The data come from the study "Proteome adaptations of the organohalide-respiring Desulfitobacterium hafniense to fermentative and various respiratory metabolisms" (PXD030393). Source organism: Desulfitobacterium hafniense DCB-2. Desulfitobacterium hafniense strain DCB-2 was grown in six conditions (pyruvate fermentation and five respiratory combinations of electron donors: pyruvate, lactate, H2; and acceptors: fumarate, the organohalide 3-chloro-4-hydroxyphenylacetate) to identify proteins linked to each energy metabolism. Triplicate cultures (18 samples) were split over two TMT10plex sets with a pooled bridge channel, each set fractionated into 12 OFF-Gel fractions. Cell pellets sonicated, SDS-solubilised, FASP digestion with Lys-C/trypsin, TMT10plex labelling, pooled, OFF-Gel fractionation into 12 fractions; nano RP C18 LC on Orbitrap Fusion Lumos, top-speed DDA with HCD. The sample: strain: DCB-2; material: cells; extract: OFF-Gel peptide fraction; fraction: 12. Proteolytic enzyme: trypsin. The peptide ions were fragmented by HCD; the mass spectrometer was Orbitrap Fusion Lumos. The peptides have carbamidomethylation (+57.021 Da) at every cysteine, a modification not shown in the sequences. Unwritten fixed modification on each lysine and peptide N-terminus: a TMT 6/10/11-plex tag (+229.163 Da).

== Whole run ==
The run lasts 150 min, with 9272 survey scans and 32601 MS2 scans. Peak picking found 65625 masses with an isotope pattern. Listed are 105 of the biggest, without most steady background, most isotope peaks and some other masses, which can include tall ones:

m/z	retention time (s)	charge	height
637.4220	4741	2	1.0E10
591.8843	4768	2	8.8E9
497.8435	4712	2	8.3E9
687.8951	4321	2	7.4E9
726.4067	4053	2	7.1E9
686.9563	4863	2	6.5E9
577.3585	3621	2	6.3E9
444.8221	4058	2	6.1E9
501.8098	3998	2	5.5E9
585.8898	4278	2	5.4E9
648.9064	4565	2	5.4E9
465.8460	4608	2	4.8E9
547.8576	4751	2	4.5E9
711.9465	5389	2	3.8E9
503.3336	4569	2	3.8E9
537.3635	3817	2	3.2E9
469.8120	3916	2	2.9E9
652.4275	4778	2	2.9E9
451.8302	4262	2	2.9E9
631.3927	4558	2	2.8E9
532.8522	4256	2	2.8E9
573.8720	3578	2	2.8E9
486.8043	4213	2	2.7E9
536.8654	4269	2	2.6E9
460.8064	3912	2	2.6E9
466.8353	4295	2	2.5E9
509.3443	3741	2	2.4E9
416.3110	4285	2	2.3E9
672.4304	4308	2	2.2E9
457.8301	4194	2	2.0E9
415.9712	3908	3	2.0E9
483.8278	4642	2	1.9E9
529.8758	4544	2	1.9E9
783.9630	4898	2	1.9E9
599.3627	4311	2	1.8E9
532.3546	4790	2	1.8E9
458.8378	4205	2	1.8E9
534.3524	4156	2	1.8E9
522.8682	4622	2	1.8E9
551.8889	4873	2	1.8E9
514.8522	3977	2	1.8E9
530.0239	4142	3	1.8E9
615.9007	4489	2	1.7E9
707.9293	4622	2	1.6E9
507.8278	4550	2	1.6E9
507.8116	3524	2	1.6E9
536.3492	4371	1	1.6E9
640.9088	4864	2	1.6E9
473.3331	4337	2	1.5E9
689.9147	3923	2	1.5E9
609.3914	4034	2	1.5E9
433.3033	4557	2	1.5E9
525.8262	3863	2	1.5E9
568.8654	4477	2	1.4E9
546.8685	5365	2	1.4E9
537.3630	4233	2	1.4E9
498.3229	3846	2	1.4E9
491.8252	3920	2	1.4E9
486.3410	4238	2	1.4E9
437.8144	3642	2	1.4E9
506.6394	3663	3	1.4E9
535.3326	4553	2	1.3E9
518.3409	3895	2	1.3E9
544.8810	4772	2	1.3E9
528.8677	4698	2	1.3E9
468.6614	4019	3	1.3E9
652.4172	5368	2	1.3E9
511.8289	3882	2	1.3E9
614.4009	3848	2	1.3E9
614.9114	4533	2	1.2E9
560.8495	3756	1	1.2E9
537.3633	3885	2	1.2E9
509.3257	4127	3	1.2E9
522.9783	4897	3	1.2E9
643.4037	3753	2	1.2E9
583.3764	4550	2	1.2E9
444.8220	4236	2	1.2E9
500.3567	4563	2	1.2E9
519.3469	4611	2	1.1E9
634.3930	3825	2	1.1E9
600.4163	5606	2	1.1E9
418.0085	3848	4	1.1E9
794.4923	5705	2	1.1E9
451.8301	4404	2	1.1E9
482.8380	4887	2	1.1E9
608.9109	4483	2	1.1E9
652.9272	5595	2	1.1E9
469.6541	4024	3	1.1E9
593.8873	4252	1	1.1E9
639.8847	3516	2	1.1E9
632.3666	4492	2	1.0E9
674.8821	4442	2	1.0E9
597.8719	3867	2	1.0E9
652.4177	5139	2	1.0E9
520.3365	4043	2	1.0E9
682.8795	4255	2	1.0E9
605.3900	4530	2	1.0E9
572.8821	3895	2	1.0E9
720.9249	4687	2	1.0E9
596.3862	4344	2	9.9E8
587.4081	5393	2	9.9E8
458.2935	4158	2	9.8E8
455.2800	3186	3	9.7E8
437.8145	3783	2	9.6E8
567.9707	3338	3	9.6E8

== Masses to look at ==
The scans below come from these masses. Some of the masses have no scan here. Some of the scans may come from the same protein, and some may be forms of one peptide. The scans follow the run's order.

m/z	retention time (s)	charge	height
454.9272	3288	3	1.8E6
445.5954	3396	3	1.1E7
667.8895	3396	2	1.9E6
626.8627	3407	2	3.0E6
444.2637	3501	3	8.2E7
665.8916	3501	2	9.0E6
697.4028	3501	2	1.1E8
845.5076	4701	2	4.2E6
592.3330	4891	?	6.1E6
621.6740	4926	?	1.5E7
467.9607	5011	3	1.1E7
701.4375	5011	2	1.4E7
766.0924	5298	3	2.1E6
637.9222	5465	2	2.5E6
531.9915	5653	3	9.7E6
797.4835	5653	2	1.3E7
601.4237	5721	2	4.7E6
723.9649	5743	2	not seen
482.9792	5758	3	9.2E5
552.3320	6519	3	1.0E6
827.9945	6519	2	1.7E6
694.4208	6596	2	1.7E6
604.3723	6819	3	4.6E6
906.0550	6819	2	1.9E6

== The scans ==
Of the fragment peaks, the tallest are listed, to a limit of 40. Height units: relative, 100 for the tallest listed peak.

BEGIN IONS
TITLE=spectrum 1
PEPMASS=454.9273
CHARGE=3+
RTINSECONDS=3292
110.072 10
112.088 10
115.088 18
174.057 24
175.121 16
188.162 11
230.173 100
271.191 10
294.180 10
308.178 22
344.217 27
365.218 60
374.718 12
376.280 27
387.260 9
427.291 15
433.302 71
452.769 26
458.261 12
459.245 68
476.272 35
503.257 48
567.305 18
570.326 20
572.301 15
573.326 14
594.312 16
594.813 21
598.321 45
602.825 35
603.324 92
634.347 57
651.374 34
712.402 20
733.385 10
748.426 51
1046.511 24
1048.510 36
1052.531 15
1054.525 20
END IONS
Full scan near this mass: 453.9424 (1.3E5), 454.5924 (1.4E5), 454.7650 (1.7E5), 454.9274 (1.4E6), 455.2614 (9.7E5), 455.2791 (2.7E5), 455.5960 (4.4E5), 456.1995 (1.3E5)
Annotation: [(376.280, "y1"), (433.302, "y2"), (651.374, "y3"), (748.426, "y4"), (374.718, "y4++"), (452.769, "y5++"), (344.217, "b1"), (459.245, "b2"), (308.178, "b3++"), (712.402, "b4"), (634.347, "y3-NH3"), (598.321, "b3-NH3"), (112.088, "imm. R-NH3"), (230.173, "cleaved tag")]
Potential peptides:
1. NDRPW[Dioxidation]GK - highly likely
From: Cephalosporin hydroxylase (Dhaf_4184, B8FTV0)

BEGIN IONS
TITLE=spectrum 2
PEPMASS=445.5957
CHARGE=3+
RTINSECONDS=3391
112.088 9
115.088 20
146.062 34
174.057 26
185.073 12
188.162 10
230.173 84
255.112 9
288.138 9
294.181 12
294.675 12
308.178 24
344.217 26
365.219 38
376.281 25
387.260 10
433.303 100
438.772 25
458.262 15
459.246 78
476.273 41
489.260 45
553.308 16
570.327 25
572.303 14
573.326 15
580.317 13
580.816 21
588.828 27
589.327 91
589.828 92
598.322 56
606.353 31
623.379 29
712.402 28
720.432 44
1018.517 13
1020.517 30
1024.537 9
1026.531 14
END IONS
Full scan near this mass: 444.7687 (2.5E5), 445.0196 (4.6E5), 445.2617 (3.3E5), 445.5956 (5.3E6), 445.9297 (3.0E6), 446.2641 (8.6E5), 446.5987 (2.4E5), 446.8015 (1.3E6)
Relative to scan 1, the neutral mass is about 27.99 Da lighter. Shared peaks include that scan's b1, b2, b3++, b4, y1 and y2. Moved by the same mass, divided by the ion's charge: scan 1's y3 to 623.379, y4 to 720.432, y5++ to 438.772.
Annotation: [(376.281, "y1"), (433.303, "y2"), (623.379, "y3"), (720.432, "y4"), (438.772, "y5++"), (344.217, "b1"), (459.246, "b2"), (308.178, "b3++"), (712.402, "b4"), (606.353, "y3-NH3"), (598.322, "b3-NH3"), (112.088, "imm. R-NH3"), (230.173, "cleaved tag")]
Potential peptides:
1. NDRPW[Trp->Kynurenin]GK - highly likely
From: Cephalosporin hydroxylase (Dhaf_4184, B8FTV0)

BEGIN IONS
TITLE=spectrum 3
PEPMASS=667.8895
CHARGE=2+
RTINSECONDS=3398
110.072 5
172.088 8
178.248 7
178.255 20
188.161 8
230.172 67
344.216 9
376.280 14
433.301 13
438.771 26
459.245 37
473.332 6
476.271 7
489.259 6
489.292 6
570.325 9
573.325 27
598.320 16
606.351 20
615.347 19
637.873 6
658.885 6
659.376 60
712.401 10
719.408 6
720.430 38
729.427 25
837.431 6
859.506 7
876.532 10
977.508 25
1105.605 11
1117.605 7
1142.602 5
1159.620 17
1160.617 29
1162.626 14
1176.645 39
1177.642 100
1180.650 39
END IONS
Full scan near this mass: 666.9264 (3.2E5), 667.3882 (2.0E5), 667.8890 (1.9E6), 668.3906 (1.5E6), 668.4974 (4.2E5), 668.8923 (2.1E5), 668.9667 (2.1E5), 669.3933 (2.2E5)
The same neutral mass as scan 2, in a different charge state and at about the same time. The peaks in common include scan 2's b1, b2, b4, y1, y2, y4 and y5++.
Annotation: [(376.280, "y1"), (433.301, "y2"), (720.430, "y4"), (876.532, "y5"), (438.771, "y5++"), (344.216, "b1"), (459.245, "b2"), (615.347, "b3"), (712.401, "b4"), (606.351, "y3-NH3"), (859.506, "y5-NH3"), (598.320, "b3-NH3"), (658.885, "p-H2O++"), (659.376, "p-NH3++"), (230.172, "cleaved tag")]
Potential peptides:
1. NDRPW[Trp->Kynurenin]GK - highly likely
From: Cephalosporin hydroxylase (Dhaf_4184, B8FTV0)

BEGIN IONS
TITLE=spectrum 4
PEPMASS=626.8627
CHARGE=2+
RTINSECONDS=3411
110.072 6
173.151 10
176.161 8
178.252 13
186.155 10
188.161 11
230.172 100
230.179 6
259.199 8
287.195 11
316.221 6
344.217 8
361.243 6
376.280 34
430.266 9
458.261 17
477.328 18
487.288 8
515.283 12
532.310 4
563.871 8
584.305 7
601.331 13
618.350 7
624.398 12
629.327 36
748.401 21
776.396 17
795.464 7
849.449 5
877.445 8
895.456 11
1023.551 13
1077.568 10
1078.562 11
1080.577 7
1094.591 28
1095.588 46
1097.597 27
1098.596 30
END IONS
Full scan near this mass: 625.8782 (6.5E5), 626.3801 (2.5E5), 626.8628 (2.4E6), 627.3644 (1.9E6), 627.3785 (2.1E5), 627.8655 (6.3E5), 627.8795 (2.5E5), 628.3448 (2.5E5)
Annotation: [(376.280, "y1"), (477.328, "y2"), (624.398, "y3"), (795.464, "y5"), (287.195, "b1"), (344.217, "b2"), (458.261, "b3"), (515.283, "b4"), (629.327, "b5"), (776.396, "b6"), (877.445, "b7"), (259.199, "a1"), (316.221, "a2"), (430.266, "a3"), (487.288, "a4"), (601.331, "a5"), (748.401, "a6"), (849.449, "a7"), (618.350, "p-NH3++"), (230.172, "cleaved tag")]
Potential peptides:
1. GGNGNFTK - almost certain
From: DUF554 domain-containing protein (Dhaf_4952, B8G0K8)

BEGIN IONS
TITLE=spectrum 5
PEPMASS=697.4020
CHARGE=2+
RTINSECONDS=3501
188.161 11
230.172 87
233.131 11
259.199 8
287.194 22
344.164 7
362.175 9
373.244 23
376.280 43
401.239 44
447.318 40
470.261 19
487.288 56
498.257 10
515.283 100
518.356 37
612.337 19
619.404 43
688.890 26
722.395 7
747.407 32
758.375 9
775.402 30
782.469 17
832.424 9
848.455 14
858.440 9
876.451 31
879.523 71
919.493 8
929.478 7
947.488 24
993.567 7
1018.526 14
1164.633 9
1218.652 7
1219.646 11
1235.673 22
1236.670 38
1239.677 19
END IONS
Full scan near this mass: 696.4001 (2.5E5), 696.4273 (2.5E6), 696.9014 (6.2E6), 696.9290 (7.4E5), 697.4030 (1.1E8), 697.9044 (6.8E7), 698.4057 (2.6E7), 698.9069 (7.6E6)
Annotation: [(376.280, "y1"), (447.318, "y2"), (518.356, "y3"), (619.404, "y4"), (782.469, "y5"), (879.523, "y6"), (993.567, "y7"), (287.194, "b1"), (401.239, "b2"), (515.283, "b3"), (612.337, "b4"), (775.402, "b5"), (876.451, "b6"), (947.488, "b7"), (1018.526, "b8"), (498.257, "b3-NH3"), (758.375, "b5-NH3"), (858.440, "b6-H2O"), (929.478, "b7-H2O"), (259.199, "a1"), (373.244, "a2"), (487.288, "a3"), (747.407, "a5"), (848.455, "a6"), (919.493, "a7"), (688.890, "p-NH3++"), (344.164, "PYT-H2O internal"), (362.175, "PYT internal"), (230.172, "cleaved tag")]
Potential peptides:
1. GNNPYTAAK - almost certain
From: Cephalosporin hydroxylase (Dhaf_4184, B8FTV0)

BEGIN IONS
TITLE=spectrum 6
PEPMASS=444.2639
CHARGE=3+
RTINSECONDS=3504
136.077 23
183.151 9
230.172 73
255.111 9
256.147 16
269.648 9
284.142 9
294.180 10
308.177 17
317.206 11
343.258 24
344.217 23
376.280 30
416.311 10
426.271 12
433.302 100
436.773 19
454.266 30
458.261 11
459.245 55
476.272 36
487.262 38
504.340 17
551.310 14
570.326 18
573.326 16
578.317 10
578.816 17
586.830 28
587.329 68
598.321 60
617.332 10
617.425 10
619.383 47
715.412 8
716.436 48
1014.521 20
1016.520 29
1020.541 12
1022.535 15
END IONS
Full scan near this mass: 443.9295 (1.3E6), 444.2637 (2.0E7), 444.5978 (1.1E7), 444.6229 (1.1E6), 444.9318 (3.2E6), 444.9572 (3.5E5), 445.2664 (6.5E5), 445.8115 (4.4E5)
Against scan 3, this peptide measures about 3.99 Da lighter. Shared peaks include scan 3's b1, b2, y1 and y2. Shifted by that mass, divided by the ion's charge: scan 3's y4 to 716.436, y5++ to 436.773.
Annotation: [(376.280, "y1"), (433.302, "y2"), (619.383, "y3"), (716.436, "y4"), (436.773, "y5++"), (344.217, "b1"), (459.245, "b2"), (308.177, "b3++"), (598.321, "b3-NH3"), (230.172, "cleaved tag")]
Potential peptides:
1. NDRPWGK - almost certain
From: Cephalosporin hydroxylase (Dhaf_4184, B8FTV0)

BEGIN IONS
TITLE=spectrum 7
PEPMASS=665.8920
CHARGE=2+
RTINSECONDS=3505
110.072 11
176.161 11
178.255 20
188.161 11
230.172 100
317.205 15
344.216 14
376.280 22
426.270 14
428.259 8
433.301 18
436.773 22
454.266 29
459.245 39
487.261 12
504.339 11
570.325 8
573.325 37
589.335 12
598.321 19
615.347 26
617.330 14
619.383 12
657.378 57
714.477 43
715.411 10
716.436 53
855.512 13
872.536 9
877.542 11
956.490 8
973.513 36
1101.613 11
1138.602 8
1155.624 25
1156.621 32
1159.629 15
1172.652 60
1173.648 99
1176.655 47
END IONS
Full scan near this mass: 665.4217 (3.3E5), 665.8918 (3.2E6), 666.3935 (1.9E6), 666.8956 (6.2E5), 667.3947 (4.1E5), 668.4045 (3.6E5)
Same neutral mass as scan 6, at another charge and at about the same time. Shared peaks include scan 6's b1, b2, y1, y2, y3, y4 and y5++.
Annotation: [(376.280, "y1"), (433.301, "y2"), (619.383, "y3"), (716.436, "y4"), (872.536, "y5"), (436.773, "y5++"), (344.216, "b1"), (459.245, "b2"), (615.347, "b3"), (855.512, "y5-NH3"), (428.259, "y5-NH3++"), (598.321, "b3-NH3"), (657.378, "p-NH3++"), (230.172, "cleaved tag")]
Potential peptides:
1. NDRPWGK - almost certain
From: Cephalosporin hydroxylase (Dhaf_4184, B8FTV0)

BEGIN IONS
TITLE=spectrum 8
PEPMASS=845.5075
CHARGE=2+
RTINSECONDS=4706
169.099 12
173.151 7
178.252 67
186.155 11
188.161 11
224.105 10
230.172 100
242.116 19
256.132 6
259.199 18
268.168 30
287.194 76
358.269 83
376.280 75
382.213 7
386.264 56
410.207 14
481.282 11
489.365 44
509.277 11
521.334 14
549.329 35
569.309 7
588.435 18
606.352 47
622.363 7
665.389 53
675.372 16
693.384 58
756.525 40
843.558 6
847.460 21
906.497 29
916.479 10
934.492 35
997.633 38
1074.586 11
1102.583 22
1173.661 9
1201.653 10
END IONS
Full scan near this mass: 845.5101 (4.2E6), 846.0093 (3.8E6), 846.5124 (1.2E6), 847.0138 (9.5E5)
Annotation: [(376.280, "y1"), (489.365, "y2"), (588.435, "y3"), (756.525, "y5"), (843.558, "y6"), (997.633, "y8"), (287.194, "b1"), (386.264, "b2"), (549.329, "b3"), (606.352, "b4"), (693.384, "b5"), (847.460, "b7"), (934.492, "b8"), (1102.583, "b10"), (1201.653, "b11"), (675.372, "b5-H2O"), (916.479, "b8-H2O"), (259.199, "a1"), (358.269, "a2"), (521.334, "a3"), (665.389, "a5"), (906.497, "a8"), (1074.586, "a10"), (1173.661, "a11"), (169.099, "PA internal"), (224.105, "GSP-H2O internal"), (242.116, "GSP internal"), (256.132, "SPA internal"), (268.168, "PAV internal"), (410.207, "PGSPA internal"), (509.277, "PGSPAV internal"), (230.172, "cleaved tag")]
Potential peptides:
1. GVYGSPGSPAVIK - almost certain
From: L-fucose isomerase_2 domain protein (Dhaf_2628, B8FVE5)

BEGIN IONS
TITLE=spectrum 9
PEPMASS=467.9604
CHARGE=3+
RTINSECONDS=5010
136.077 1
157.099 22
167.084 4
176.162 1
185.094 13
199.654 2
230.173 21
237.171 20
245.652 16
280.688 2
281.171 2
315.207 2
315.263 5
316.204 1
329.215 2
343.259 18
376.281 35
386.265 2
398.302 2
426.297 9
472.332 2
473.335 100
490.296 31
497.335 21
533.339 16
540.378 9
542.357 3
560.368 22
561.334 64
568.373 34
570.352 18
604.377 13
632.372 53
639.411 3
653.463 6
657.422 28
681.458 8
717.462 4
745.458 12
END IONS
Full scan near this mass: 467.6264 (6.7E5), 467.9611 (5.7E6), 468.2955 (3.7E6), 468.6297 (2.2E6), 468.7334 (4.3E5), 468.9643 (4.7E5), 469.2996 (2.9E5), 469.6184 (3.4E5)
Annotation: [(376.281, "y1"), (473.335, "y2"), (237.171, "y2++"), (560.368, "y3"), (280.688, "y3++"), (657.422, "y4"), (329.215, "y4++"), (343.259, "b1"), (490.296, "b2"), (561.334, "b3"), (632.372, "b4"), (745.458, "b5"), (542.357, "y3-H2O"), (639.411, "y4-H2O"), (426.297, "b2-CH4SO"), (497.335, "b3-CH4SO"), (568.373, "b4-CH4SO"), (681.458, "b5-CH4SO"), (315.263, "a1"), (533.339, "a3"), (604.377, "a4"), (717.462, "a5"), (157.099, "PS-CO internal"), (167.084, "PS-H2O internal"), (185.094, "PS internal"), (230.173, "cleaved tag")]
Potential peptides:
1. LM[Oxidation]AALPSPK - almost certain
From: Ferredoxin (Dhaf_3310, B8G2H8)

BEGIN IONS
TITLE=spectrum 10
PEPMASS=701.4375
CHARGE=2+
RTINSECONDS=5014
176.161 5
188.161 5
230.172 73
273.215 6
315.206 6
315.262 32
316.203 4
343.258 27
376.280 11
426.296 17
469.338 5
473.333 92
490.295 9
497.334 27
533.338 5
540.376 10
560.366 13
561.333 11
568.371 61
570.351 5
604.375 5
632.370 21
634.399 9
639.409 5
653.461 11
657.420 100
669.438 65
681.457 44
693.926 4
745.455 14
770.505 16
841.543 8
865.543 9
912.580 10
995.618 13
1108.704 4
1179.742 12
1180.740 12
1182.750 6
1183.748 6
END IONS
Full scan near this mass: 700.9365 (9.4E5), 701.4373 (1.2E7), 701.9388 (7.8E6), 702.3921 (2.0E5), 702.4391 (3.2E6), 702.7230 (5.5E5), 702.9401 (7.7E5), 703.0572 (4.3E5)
Same neutral mass as scan 9, in a different charge state and at about the same time. Shared peaks include that scan's b2, b3, b4, b5, y1, y2, y3 and y4.
Annotation: [(376.280, "y1"), (473.333, "y2"), (560.366, "y3"), (657.420, "y4"), (770.505, "y5"), (841.543, "y6"), (912.580, "y7"), (343.258, "b1"), (490.295, "b2"), (561.333, "b3"), (632.370, "b4"), (745.455, "b5"), (639.409, "y4-H2O"), (995.618, "y8-CH4SO"), (426.296, "b2-CH4SO"), (497.334, "b3-CH4SO"), (568.371, "b4-CH4SO"), (681.457, "b5-CH4SO"), (865.543, "b7-CH4SO"), (315.262, "a1"), (533.338, "a3"), (604.375, "a4"), (669.438, "p-CH4SO++"), (230.172, "cleaved tag")]
Potential peptides:
1. LM[Oxidation]AALPSPK - almost certain
From: Ferredoxin (Dhaf_3310, B8G2H8)

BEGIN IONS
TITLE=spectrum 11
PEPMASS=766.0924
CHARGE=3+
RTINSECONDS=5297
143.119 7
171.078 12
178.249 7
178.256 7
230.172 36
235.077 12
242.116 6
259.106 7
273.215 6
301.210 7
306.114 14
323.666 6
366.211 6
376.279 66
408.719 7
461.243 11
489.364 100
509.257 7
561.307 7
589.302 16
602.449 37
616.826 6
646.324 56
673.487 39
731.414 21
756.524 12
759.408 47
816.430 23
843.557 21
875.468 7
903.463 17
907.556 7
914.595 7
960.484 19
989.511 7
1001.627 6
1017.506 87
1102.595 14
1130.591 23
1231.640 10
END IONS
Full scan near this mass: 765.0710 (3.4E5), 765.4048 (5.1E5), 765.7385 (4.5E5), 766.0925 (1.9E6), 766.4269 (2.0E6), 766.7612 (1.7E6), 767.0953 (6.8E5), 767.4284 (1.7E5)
Annotation: [(376.279, "y1"), (489.364, "y2"), (602.449, "y3"), (673.487, "y4"), (907.556, "y6"), (301.210, "b1"), (461.243, "b2"), (589.302, "b3"), (646.324, "b4"), (759.408, "b5"), (816.430, "b6"), (903.463, "b7"), (960.484, "b8"), (1017.506, "b9"), (1130.591, "b10"), (1231.640, "b11"), (756.524, "y5-CH4SO"), (843.557, "y6-CH4SO"), (914.595, "y7-CH4SO"), (1001.627, "y8-CH4SO"), (273.215, "a1"), (561.307, "a3"), (731.414, "a5"), (875.468, "a7"), (989.511, "a9"), (1102.595, "a10"), (235.077, "SM[Oxidation] internal"), (259.106, "GSGG internal"), (306.114, "ASM[Oxidation] internal"), (230.172, "cleaved tag")]
Potential peptides:
1. ACQGIGSGGITSASM[Oxidation]AIIK - almost certain
From: Bcr/CflA family efflux transporter (Dhaf_2281, B8FSV1)

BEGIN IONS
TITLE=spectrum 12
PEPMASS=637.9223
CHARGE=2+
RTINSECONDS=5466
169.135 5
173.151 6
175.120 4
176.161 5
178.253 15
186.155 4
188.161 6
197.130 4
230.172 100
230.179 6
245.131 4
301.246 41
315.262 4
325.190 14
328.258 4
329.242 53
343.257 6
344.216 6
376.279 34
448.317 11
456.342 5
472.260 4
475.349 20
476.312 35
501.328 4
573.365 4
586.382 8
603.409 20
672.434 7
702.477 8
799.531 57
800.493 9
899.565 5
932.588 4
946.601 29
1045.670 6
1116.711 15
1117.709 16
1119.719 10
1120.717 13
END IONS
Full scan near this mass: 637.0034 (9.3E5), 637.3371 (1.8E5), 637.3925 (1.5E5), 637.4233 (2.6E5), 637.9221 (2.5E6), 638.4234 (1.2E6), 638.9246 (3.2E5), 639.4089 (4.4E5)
Annotation: [(376.279, "y1"), (475.349, "y2"), (603.409, "y3"), (702.477, "y4"), (799.531, "y5"), (946.601, "y6"), (329.242, "b1"), (476.312, "b2"), (573.365, "b3"), (672.434, "b4"), (800.493, "b5"), (899.565, "b6"), (586.382, "y3-NH3"), (301.246, "a1"), (448.317, "a2"), (169.135, "PV-CO internal"), (197.130, "PV internal"), (245.131, "FP internal"), (325.190, "PVQ internal"), (472.260, "FPVQ internal"), (230.172, "cleaved tag")]
Potential peptides:
1. VFPVQVK - almost certain
From: 4,4'-diaponeurosporenoate glycosyltransferase (Dhaf_3860, B8FS88)

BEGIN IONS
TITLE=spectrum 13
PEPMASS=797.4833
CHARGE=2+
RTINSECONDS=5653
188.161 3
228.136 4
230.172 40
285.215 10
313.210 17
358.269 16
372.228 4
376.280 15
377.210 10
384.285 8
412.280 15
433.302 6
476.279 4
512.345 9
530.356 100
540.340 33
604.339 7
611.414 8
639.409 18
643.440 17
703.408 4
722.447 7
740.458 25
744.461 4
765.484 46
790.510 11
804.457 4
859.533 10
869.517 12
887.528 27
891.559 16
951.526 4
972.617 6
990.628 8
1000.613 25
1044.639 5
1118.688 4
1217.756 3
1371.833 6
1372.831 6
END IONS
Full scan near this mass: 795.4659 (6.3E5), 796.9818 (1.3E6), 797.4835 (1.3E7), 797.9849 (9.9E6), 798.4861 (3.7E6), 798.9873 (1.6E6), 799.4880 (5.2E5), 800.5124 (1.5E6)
Annotation: [(376.280, "y1"), (433.302, "y2"), (530.356, "y3"), (643.440, "y4"), (790.510, "y5"), (891.559, "y6"), (990.628, "y7"), (1118.688, "y8"), (1217.756, "y9"), (377.210, "b1"), (476.279, "b2"), (604.339, "b3"), (703.408, "b4"), (804.457, "b5"), (951.526, "b6"), (358.269, "y1-H2O"), (512.345, "y3-H2O"), (972.617, "y7-H2O"), (412.280, "b2-CH4SO"), (540.340, "b3-CH4SO"), (639.409, "b4-CH4SO"), (740.458, "b5-CH4SO"), (887.528, "b6-CH4SO"), (1000.613, "b7-CH4SO"), (765.484, "p-CH4SO++"), (230.172, "cleaved tag")]
Potential peptides:
1. M[Oxidation]VQVTFLPGK - almost certain
From: Ferredoxin (Dhaf_3310, B8G2H8)

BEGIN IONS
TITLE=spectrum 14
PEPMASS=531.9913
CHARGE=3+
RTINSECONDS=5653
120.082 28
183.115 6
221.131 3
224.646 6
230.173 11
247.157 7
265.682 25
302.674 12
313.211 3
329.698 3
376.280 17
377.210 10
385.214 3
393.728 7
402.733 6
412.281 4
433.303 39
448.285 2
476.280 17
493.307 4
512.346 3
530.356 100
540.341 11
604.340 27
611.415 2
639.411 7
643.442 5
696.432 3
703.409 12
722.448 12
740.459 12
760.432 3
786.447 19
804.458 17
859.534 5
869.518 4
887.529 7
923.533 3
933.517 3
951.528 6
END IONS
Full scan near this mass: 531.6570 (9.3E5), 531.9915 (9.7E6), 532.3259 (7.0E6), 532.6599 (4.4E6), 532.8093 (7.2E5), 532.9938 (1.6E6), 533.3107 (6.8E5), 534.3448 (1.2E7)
Same neutral mass as scan 13, at another charge and at about the same time. Recurring here: scan 13's b3, b4, b5, b6, y1, y2, y3 and y4.
Annotation: [(376.280, "y1"), (433.303, "y2"), (530.356, "y3"), (265.682, "y3++"), (643.442, "y4"), (377.210, "b1"), (476.280, "b2"), (604.340, "b3"), (703.409, "b4"), (804.458, "b5"), (951.528, "b6"), (512.346, "y3-H2O"), (412.281, "b2-CH4SO"), (540.341, "b3-CH4SO"), (639.411, "b4-CH4SO"), (740.459, "b5-CH4SO"), (786.447, "b5-H2O"), (887.529, "b6-CH4SO"), (933.517, "b6-H2O"), (448.285, "a2"), (923.533, "a6"), (120.082, "imm. F"), (230.173, "cleaved tag")]
Potential peptides:
1. M[Oxidation]VQVTFLPGK - almost certain
From: Ferredoxin (Dhaf_3310, B8G2H8)

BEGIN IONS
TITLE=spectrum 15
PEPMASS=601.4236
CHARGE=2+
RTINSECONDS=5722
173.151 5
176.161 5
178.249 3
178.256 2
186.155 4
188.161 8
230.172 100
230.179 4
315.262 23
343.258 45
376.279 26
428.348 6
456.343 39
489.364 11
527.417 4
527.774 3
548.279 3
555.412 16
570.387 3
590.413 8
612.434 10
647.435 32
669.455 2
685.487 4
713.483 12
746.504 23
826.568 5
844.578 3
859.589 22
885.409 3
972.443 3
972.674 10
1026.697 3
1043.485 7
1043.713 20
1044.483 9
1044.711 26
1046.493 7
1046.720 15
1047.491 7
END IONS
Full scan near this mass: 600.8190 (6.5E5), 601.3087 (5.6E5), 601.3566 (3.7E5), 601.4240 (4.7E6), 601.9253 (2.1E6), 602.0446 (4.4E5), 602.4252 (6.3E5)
Annotation: [(376.279, "y1"), (489.364, "y2"), (590.413, "y3"), (647.435, "y4"), (746.504, "y5"), (859.589, "y6"), (343.258, "b1"), (456.343, "b2"), (555.412, "b3"), (612.434, "b4"), (713.483, "b5"), (826.568, "b6"), (315.262, "a1"), (428.348, "a2"), (527.417, "a3"), (685.487, "a5"), (230.172, "cleaved tag")]
Potential peptides:
1. LLVGTLK - almost certain
From: 2-oxoacid dehydrogenase acyltransferase catalytic domain-containing protein (Dhaf_0871, B8FX48)

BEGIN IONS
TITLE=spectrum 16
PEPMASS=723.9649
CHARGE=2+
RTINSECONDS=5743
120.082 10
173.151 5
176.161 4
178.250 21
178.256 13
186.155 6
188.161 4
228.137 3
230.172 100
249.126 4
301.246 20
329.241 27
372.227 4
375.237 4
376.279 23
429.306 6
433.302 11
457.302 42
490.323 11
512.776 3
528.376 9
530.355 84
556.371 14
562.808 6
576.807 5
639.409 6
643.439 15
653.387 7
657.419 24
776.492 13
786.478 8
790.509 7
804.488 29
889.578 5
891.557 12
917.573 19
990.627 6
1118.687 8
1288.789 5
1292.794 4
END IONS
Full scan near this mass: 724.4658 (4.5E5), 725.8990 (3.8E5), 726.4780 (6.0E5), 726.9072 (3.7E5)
Against scan 13, this peptide measures about 147.04 Da lighter. Recurring here: scan 13's y1, y2, y3, y4, y5, y6, y7 and y8. Moved by the same mass: scan 13's b2 to 329.241 (b1 here), b3 to 457.302 (b2 here), b4 to 556.371 (b3 here), b5 to 657.419 (b4 here), b6 to 804.488 (b5 here).
Annotation: [(376.279, "y1"), (433.302, "y2"), (530.355, "y3"), (643.439, "y4"), (790.509, "y5"), (891.557, "y6"), (990.627, "y7"), (1118.687, "y8"), (329.241, "b1"), (457.302, "b2"), (556.371, "b3"), (657.419, "b4"), (804.488, "b5"), (917.573, "b6"), (639.409, "b4-H2O"), (786.478, "b5-H2O"), (301.246, "a1"), (429.306, "a2"), (528.376, "a3"), (776.492, "a5"), (889.578, "a6"), (228.137, "QV internal"), (249.126, "TF internal"), (120.082, "imm. F"), (230.172, "cleaved tag")]
Potential peptides:
1. VQVTFLPGK - almost certain
From: Ferredoxin (Dhaf_3310, B8G2H8)

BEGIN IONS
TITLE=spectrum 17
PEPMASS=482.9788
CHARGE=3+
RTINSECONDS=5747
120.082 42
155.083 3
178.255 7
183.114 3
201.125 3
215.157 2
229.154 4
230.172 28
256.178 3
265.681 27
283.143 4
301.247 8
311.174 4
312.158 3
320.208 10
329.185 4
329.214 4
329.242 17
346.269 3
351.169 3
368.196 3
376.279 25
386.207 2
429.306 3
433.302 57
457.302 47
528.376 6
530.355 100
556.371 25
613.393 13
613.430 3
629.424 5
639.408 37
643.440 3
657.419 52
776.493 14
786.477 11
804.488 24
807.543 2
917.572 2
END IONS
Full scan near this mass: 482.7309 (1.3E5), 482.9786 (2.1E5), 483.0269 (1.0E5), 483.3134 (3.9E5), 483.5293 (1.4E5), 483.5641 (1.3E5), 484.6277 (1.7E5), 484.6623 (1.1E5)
The same neutral mass as scan 16, at another charge and at about the same time. The peaks in common include scan 16's b3, b4, b5, b6, y1, y2, y3 and y4.
Annotation: [(376.279, "y1"), (433.302, "y2"), (530.355, "y3"), (265.681, "y3++"), (643.440, "y4"), (329.242, "b1"), (457.302, "b2"), (556.371, "b3"), (657.419, "b4"), (804.488, "b5"), (917.572, "b6"), (639.408, "b4-H2O"), (786.477, "b5-H2O"), (301.247, "a1"), (429.306, "a2"), (528.376, "a3"), (629.424, "a4"), (776.493, "a5"), (155.083, "PG internal"), (183.114, "VT-H2O internal"), (201.125, "VT internal"), (311.174, "QVT-H2O internal"), (329.185, "QVT internal"), (120.082, "imm. F"), (230.172, "cleaved tag")]
Potential peptides:
1. VQVTFLPGK - almost certain
From: Ferredoxin (Dhaf_3310, B8G2H8)

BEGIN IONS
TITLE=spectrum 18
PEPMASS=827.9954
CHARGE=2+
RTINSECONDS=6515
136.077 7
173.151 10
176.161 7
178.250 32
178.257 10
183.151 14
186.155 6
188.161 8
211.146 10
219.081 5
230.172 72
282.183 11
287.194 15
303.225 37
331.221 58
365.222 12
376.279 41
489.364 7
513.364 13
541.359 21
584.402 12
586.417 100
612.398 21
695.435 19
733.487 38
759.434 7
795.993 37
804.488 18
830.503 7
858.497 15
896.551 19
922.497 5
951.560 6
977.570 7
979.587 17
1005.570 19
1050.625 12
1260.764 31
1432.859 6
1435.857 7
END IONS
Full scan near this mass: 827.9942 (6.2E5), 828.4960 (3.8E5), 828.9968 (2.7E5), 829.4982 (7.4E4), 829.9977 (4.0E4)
Annotation: [(376.279, "y1"), (489.364, "y2"), (586.417, "y3"), (733.487, "y4"), (896.551, "y5"), (331.221, "b1"), (541.359, "b3"), (612.398, "b4"), (759.434, "b5"), (922.497, "b6"), (979.587, "y6-CH4SO"), (1050.625, "y7-CH4SO"), (1260.764, "y9-CH4SO"), (695.435, "b5-CH4SO"), (858.497, "b6-CH4SO"), (1005.570, "b7-CH4SO"), (303.225, "a1"), (513.364, "a3"), (584.402, "a4"), (795.993, "p-CH4SO++"), (183.151, "PL-CO internal"), (211.146, "PL internal"), (219.081, "AM[Oxidation] internal"), (282.183, "PLA internal"), (136.077, "imm. Y"), (230.172, "cleaved tag")]
Potential peptides:
1. TPLAM[Oxidation]YFPLK - almost certain
From: L-fucose isomerase_2 domain protein (Dhaf_2628, B8FVE5)

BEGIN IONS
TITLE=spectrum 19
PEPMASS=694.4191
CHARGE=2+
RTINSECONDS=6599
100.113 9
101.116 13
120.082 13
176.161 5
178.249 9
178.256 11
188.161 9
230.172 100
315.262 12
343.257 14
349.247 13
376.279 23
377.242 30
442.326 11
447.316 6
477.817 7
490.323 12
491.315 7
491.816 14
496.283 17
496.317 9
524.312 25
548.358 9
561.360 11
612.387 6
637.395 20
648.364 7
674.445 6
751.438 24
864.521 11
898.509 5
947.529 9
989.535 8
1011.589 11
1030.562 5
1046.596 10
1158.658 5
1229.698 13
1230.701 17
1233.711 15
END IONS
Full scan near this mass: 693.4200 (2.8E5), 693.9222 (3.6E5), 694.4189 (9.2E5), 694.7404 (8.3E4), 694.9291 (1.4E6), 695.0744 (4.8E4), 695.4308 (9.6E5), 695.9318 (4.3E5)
Annotation: [(376.279, "y1"), (490.323, "y2"), (864.521, "y5"), (1011.589, "y6"), (377.242, "b1"), (524.312, "b2"), (637.395, "b3"), (751.438, "b4"), (898.509, "b5"), (349.247, "a1"), (496.317, "a2"), (120.082, "imm. F"), (230.172, "cleaved tag")]
Potential peptides:
1. FFLNFNK - almost certain
From: Bcr/CflA family efflux transporter (Dhaf_2281, B8FSV1)

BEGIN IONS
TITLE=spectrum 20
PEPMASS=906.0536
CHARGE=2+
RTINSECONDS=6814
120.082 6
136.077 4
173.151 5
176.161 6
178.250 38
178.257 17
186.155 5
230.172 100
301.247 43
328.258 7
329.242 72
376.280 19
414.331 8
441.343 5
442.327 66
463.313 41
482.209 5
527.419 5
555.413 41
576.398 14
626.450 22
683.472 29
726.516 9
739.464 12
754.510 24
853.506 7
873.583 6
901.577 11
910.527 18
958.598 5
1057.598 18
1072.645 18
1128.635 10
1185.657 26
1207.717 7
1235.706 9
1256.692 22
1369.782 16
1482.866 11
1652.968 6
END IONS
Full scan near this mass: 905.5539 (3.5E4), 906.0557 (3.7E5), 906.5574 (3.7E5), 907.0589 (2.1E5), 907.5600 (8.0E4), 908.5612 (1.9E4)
Annotation: [(376.280, "y1"), (463.313, "y2"), (576.398, "y3"), (739.464, "y4"), (853.506, "y5"), (910.527, "y6"), (1057.598, "y7"), (1128.635, "y8"), (1185.657, "y9"), (1256.692, "y10"), (1369.782, "y11"), (1482.866, "y12"), (329.242, "b1"), (442.327, "b2"), (555.413, "b3"), (626.450, "b4"), (683.472, "b5"), (754.510, "b6"), (901.577, "b7"), (958.598, "b8"), (1072.645, "b9"), (1235.706, "b10"), (301.247, "a1"), (414.331, "a2"), (527.419, "a3"), (726.516, "a6"), (873.583, "a7"), (1207.717, "a10"), (482.209, "FGNY internal"), (120.082, "imm. F"), (136.077, "imm. Y"), (230.172, "cleaved tag")]
Potential peptides:
1. VLLAGAFGNYISK - almost certain
From: Ferredoxin (Dhaf_3310, B8G2H8)

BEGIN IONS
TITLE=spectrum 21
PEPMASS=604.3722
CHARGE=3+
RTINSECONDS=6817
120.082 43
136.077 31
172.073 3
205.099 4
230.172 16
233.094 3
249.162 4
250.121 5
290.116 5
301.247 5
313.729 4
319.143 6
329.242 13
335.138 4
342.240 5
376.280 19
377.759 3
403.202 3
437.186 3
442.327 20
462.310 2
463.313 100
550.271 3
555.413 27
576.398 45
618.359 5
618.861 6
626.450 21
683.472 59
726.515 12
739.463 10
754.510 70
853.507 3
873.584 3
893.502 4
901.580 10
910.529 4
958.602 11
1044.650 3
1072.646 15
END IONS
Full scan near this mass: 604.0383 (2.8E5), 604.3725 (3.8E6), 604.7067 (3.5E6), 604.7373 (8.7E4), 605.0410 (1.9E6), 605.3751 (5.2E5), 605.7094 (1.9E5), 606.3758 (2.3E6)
Same neutral mass as scan 20, in a different charge state and at about the same time. Shared peaks include scan 20's b8, b9, y1, y2, y3, y4, y5 and y6.
Annotation: [(376.280, "y1"), (463.313, "y2"), (576.398, "y3"), (739.463, "y4"), (853.507, "y5"), (910.529, "y6"), (329.242, "b1"), (442.327, "b2"), (555.413, "b3"), (626.450, "b4"), (683.472, "b5"), (754.510, "b6"), (901.580, "b7"), (958.602, "b8"), (1072.646, "b9"), (893.502, "y6-NH3"), (301.247, "a1"), (726.515, "a6"), (873.584, "a7"), (1044.650, "a9"), (172.073, "GN internal"), (205.099, "FG internal"), (319.143, "FGN internal"), (335.138, "GNY internal"), (120.082, "imm. F"), (136.077, "imm. Y"), (230.172, "cleaved tag")]
Potential peptides:
1. VLLAGAFGNYISK - almost certain
From: Ferredoxin (Dhaf_3310, B8G2H8)

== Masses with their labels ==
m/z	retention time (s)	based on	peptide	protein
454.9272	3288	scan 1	NDRPW[Dioxidation]GK	Cephalosporin hydroxylase (B8FTV0)
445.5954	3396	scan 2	NDRPW[Trp->Kynurenin]GK	Cephalosporin hydroxylase (B8FTV0)
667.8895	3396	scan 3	NDRPW[Trp->Kynurenin]GK	Cephalosporin hydroxylase (B8FTV0)
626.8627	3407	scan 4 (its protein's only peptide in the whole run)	GGNGNFTK	DUF554 domain-containing protein (B8G0K8) (rests on one peptide)
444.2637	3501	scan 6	NDRPWGK	Cephalosporin hydroxylase (B8FTV0)
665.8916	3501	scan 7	NDRPWGK	Cephalosporin hydroxylase (B8FTV0)
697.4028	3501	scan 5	GNNPYTAAK	Cephalosporin hydroxylase (B8FTV0)
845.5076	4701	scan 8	GVYGSPGSPAVIK	L-fucose isomerase_2 domain protein (B8FVE5)
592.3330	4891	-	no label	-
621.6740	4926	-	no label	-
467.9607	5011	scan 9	LM[Oxidation]AALPSPK	Ferredoxin (B8G2H8)
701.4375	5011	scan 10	LM[Oxidation]AALPSPK	Ferredoxin (B8G2H8)
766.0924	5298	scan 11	ACQGIGSGGITSASM[Oxidation]AIIK	Bcr/CflA family efflux transporter (B8FSV1)
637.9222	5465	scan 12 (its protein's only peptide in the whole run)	VFPVQVK	4,4'-diaponeurosporenoate glycosyltransferase (B8FS88) (rests on one peptide)
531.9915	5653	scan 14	M[Oxidation]VQVTFLPGK	Ferredoxin (B8G2H8)
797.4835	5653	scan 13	M[Oxidation]VQVTFLPGK	Ferredoxin (B8G2H8)
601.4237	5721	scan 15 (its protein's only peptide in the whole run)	LLVGTLK	2-oxoacid dehydrogenase acyltransferase catalytic domain-containing protein (B8FX48) (rests on one peptide)
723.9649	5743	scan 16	VQVTFLPGK	Ferredoxin (B8G2H8)
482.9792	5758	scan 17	VQVTFLPGK	Ferredoxin (B8G2H8)
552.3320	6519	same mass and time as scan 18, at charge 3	TPLAM[Oxidation]YFPLK	L-fucose isomerase_2 domain protein (B8FVE5)
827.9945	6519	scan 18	TPLAM[Oxidation]YFPLK	L-fucose isomerase_2 domain protein (B8FVE5)
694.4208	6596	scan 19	FFLNFNK	Bcr/CflA family efflux transporter (B8FSV1)
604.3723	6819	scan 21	VLLAGAFGNYISK	Ferredoxin (B8G2H8)
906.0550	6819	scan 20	VLLAGAFGNYISK	Ferredoxin (B8G2H8)

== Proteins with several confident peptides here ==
- Scans 1, 2, 3, 5, 6 and 7: 2 peptides of Cephalosporin hydroxylase (Dhaf_4184, B8FTV0). These scans cover residues 202-217 of its 250 residues.
- Scans 8 and 18: 2 peptides of L-fucose isomerase_2 domain protein (Dhaf_2628, B8FVE5). These scans cover residues 132-144 and 349-358 of its 445 residues.
- Scans 9, 10, 13, 14, 16, 17, 20 and 21: 4 peptides of Ferredoxin (Dhaf_3310, B8G2H8). These scans cover residues 1-10, 136-144 and 525-537 of its 608 residues.
- Scans 11 and 19: 2 peptides of Bcr/CflA family efflux transporter (Dhaf_2281, B8FSV1). These scans cover residues 117-135 and 282-288 of its 412 residues.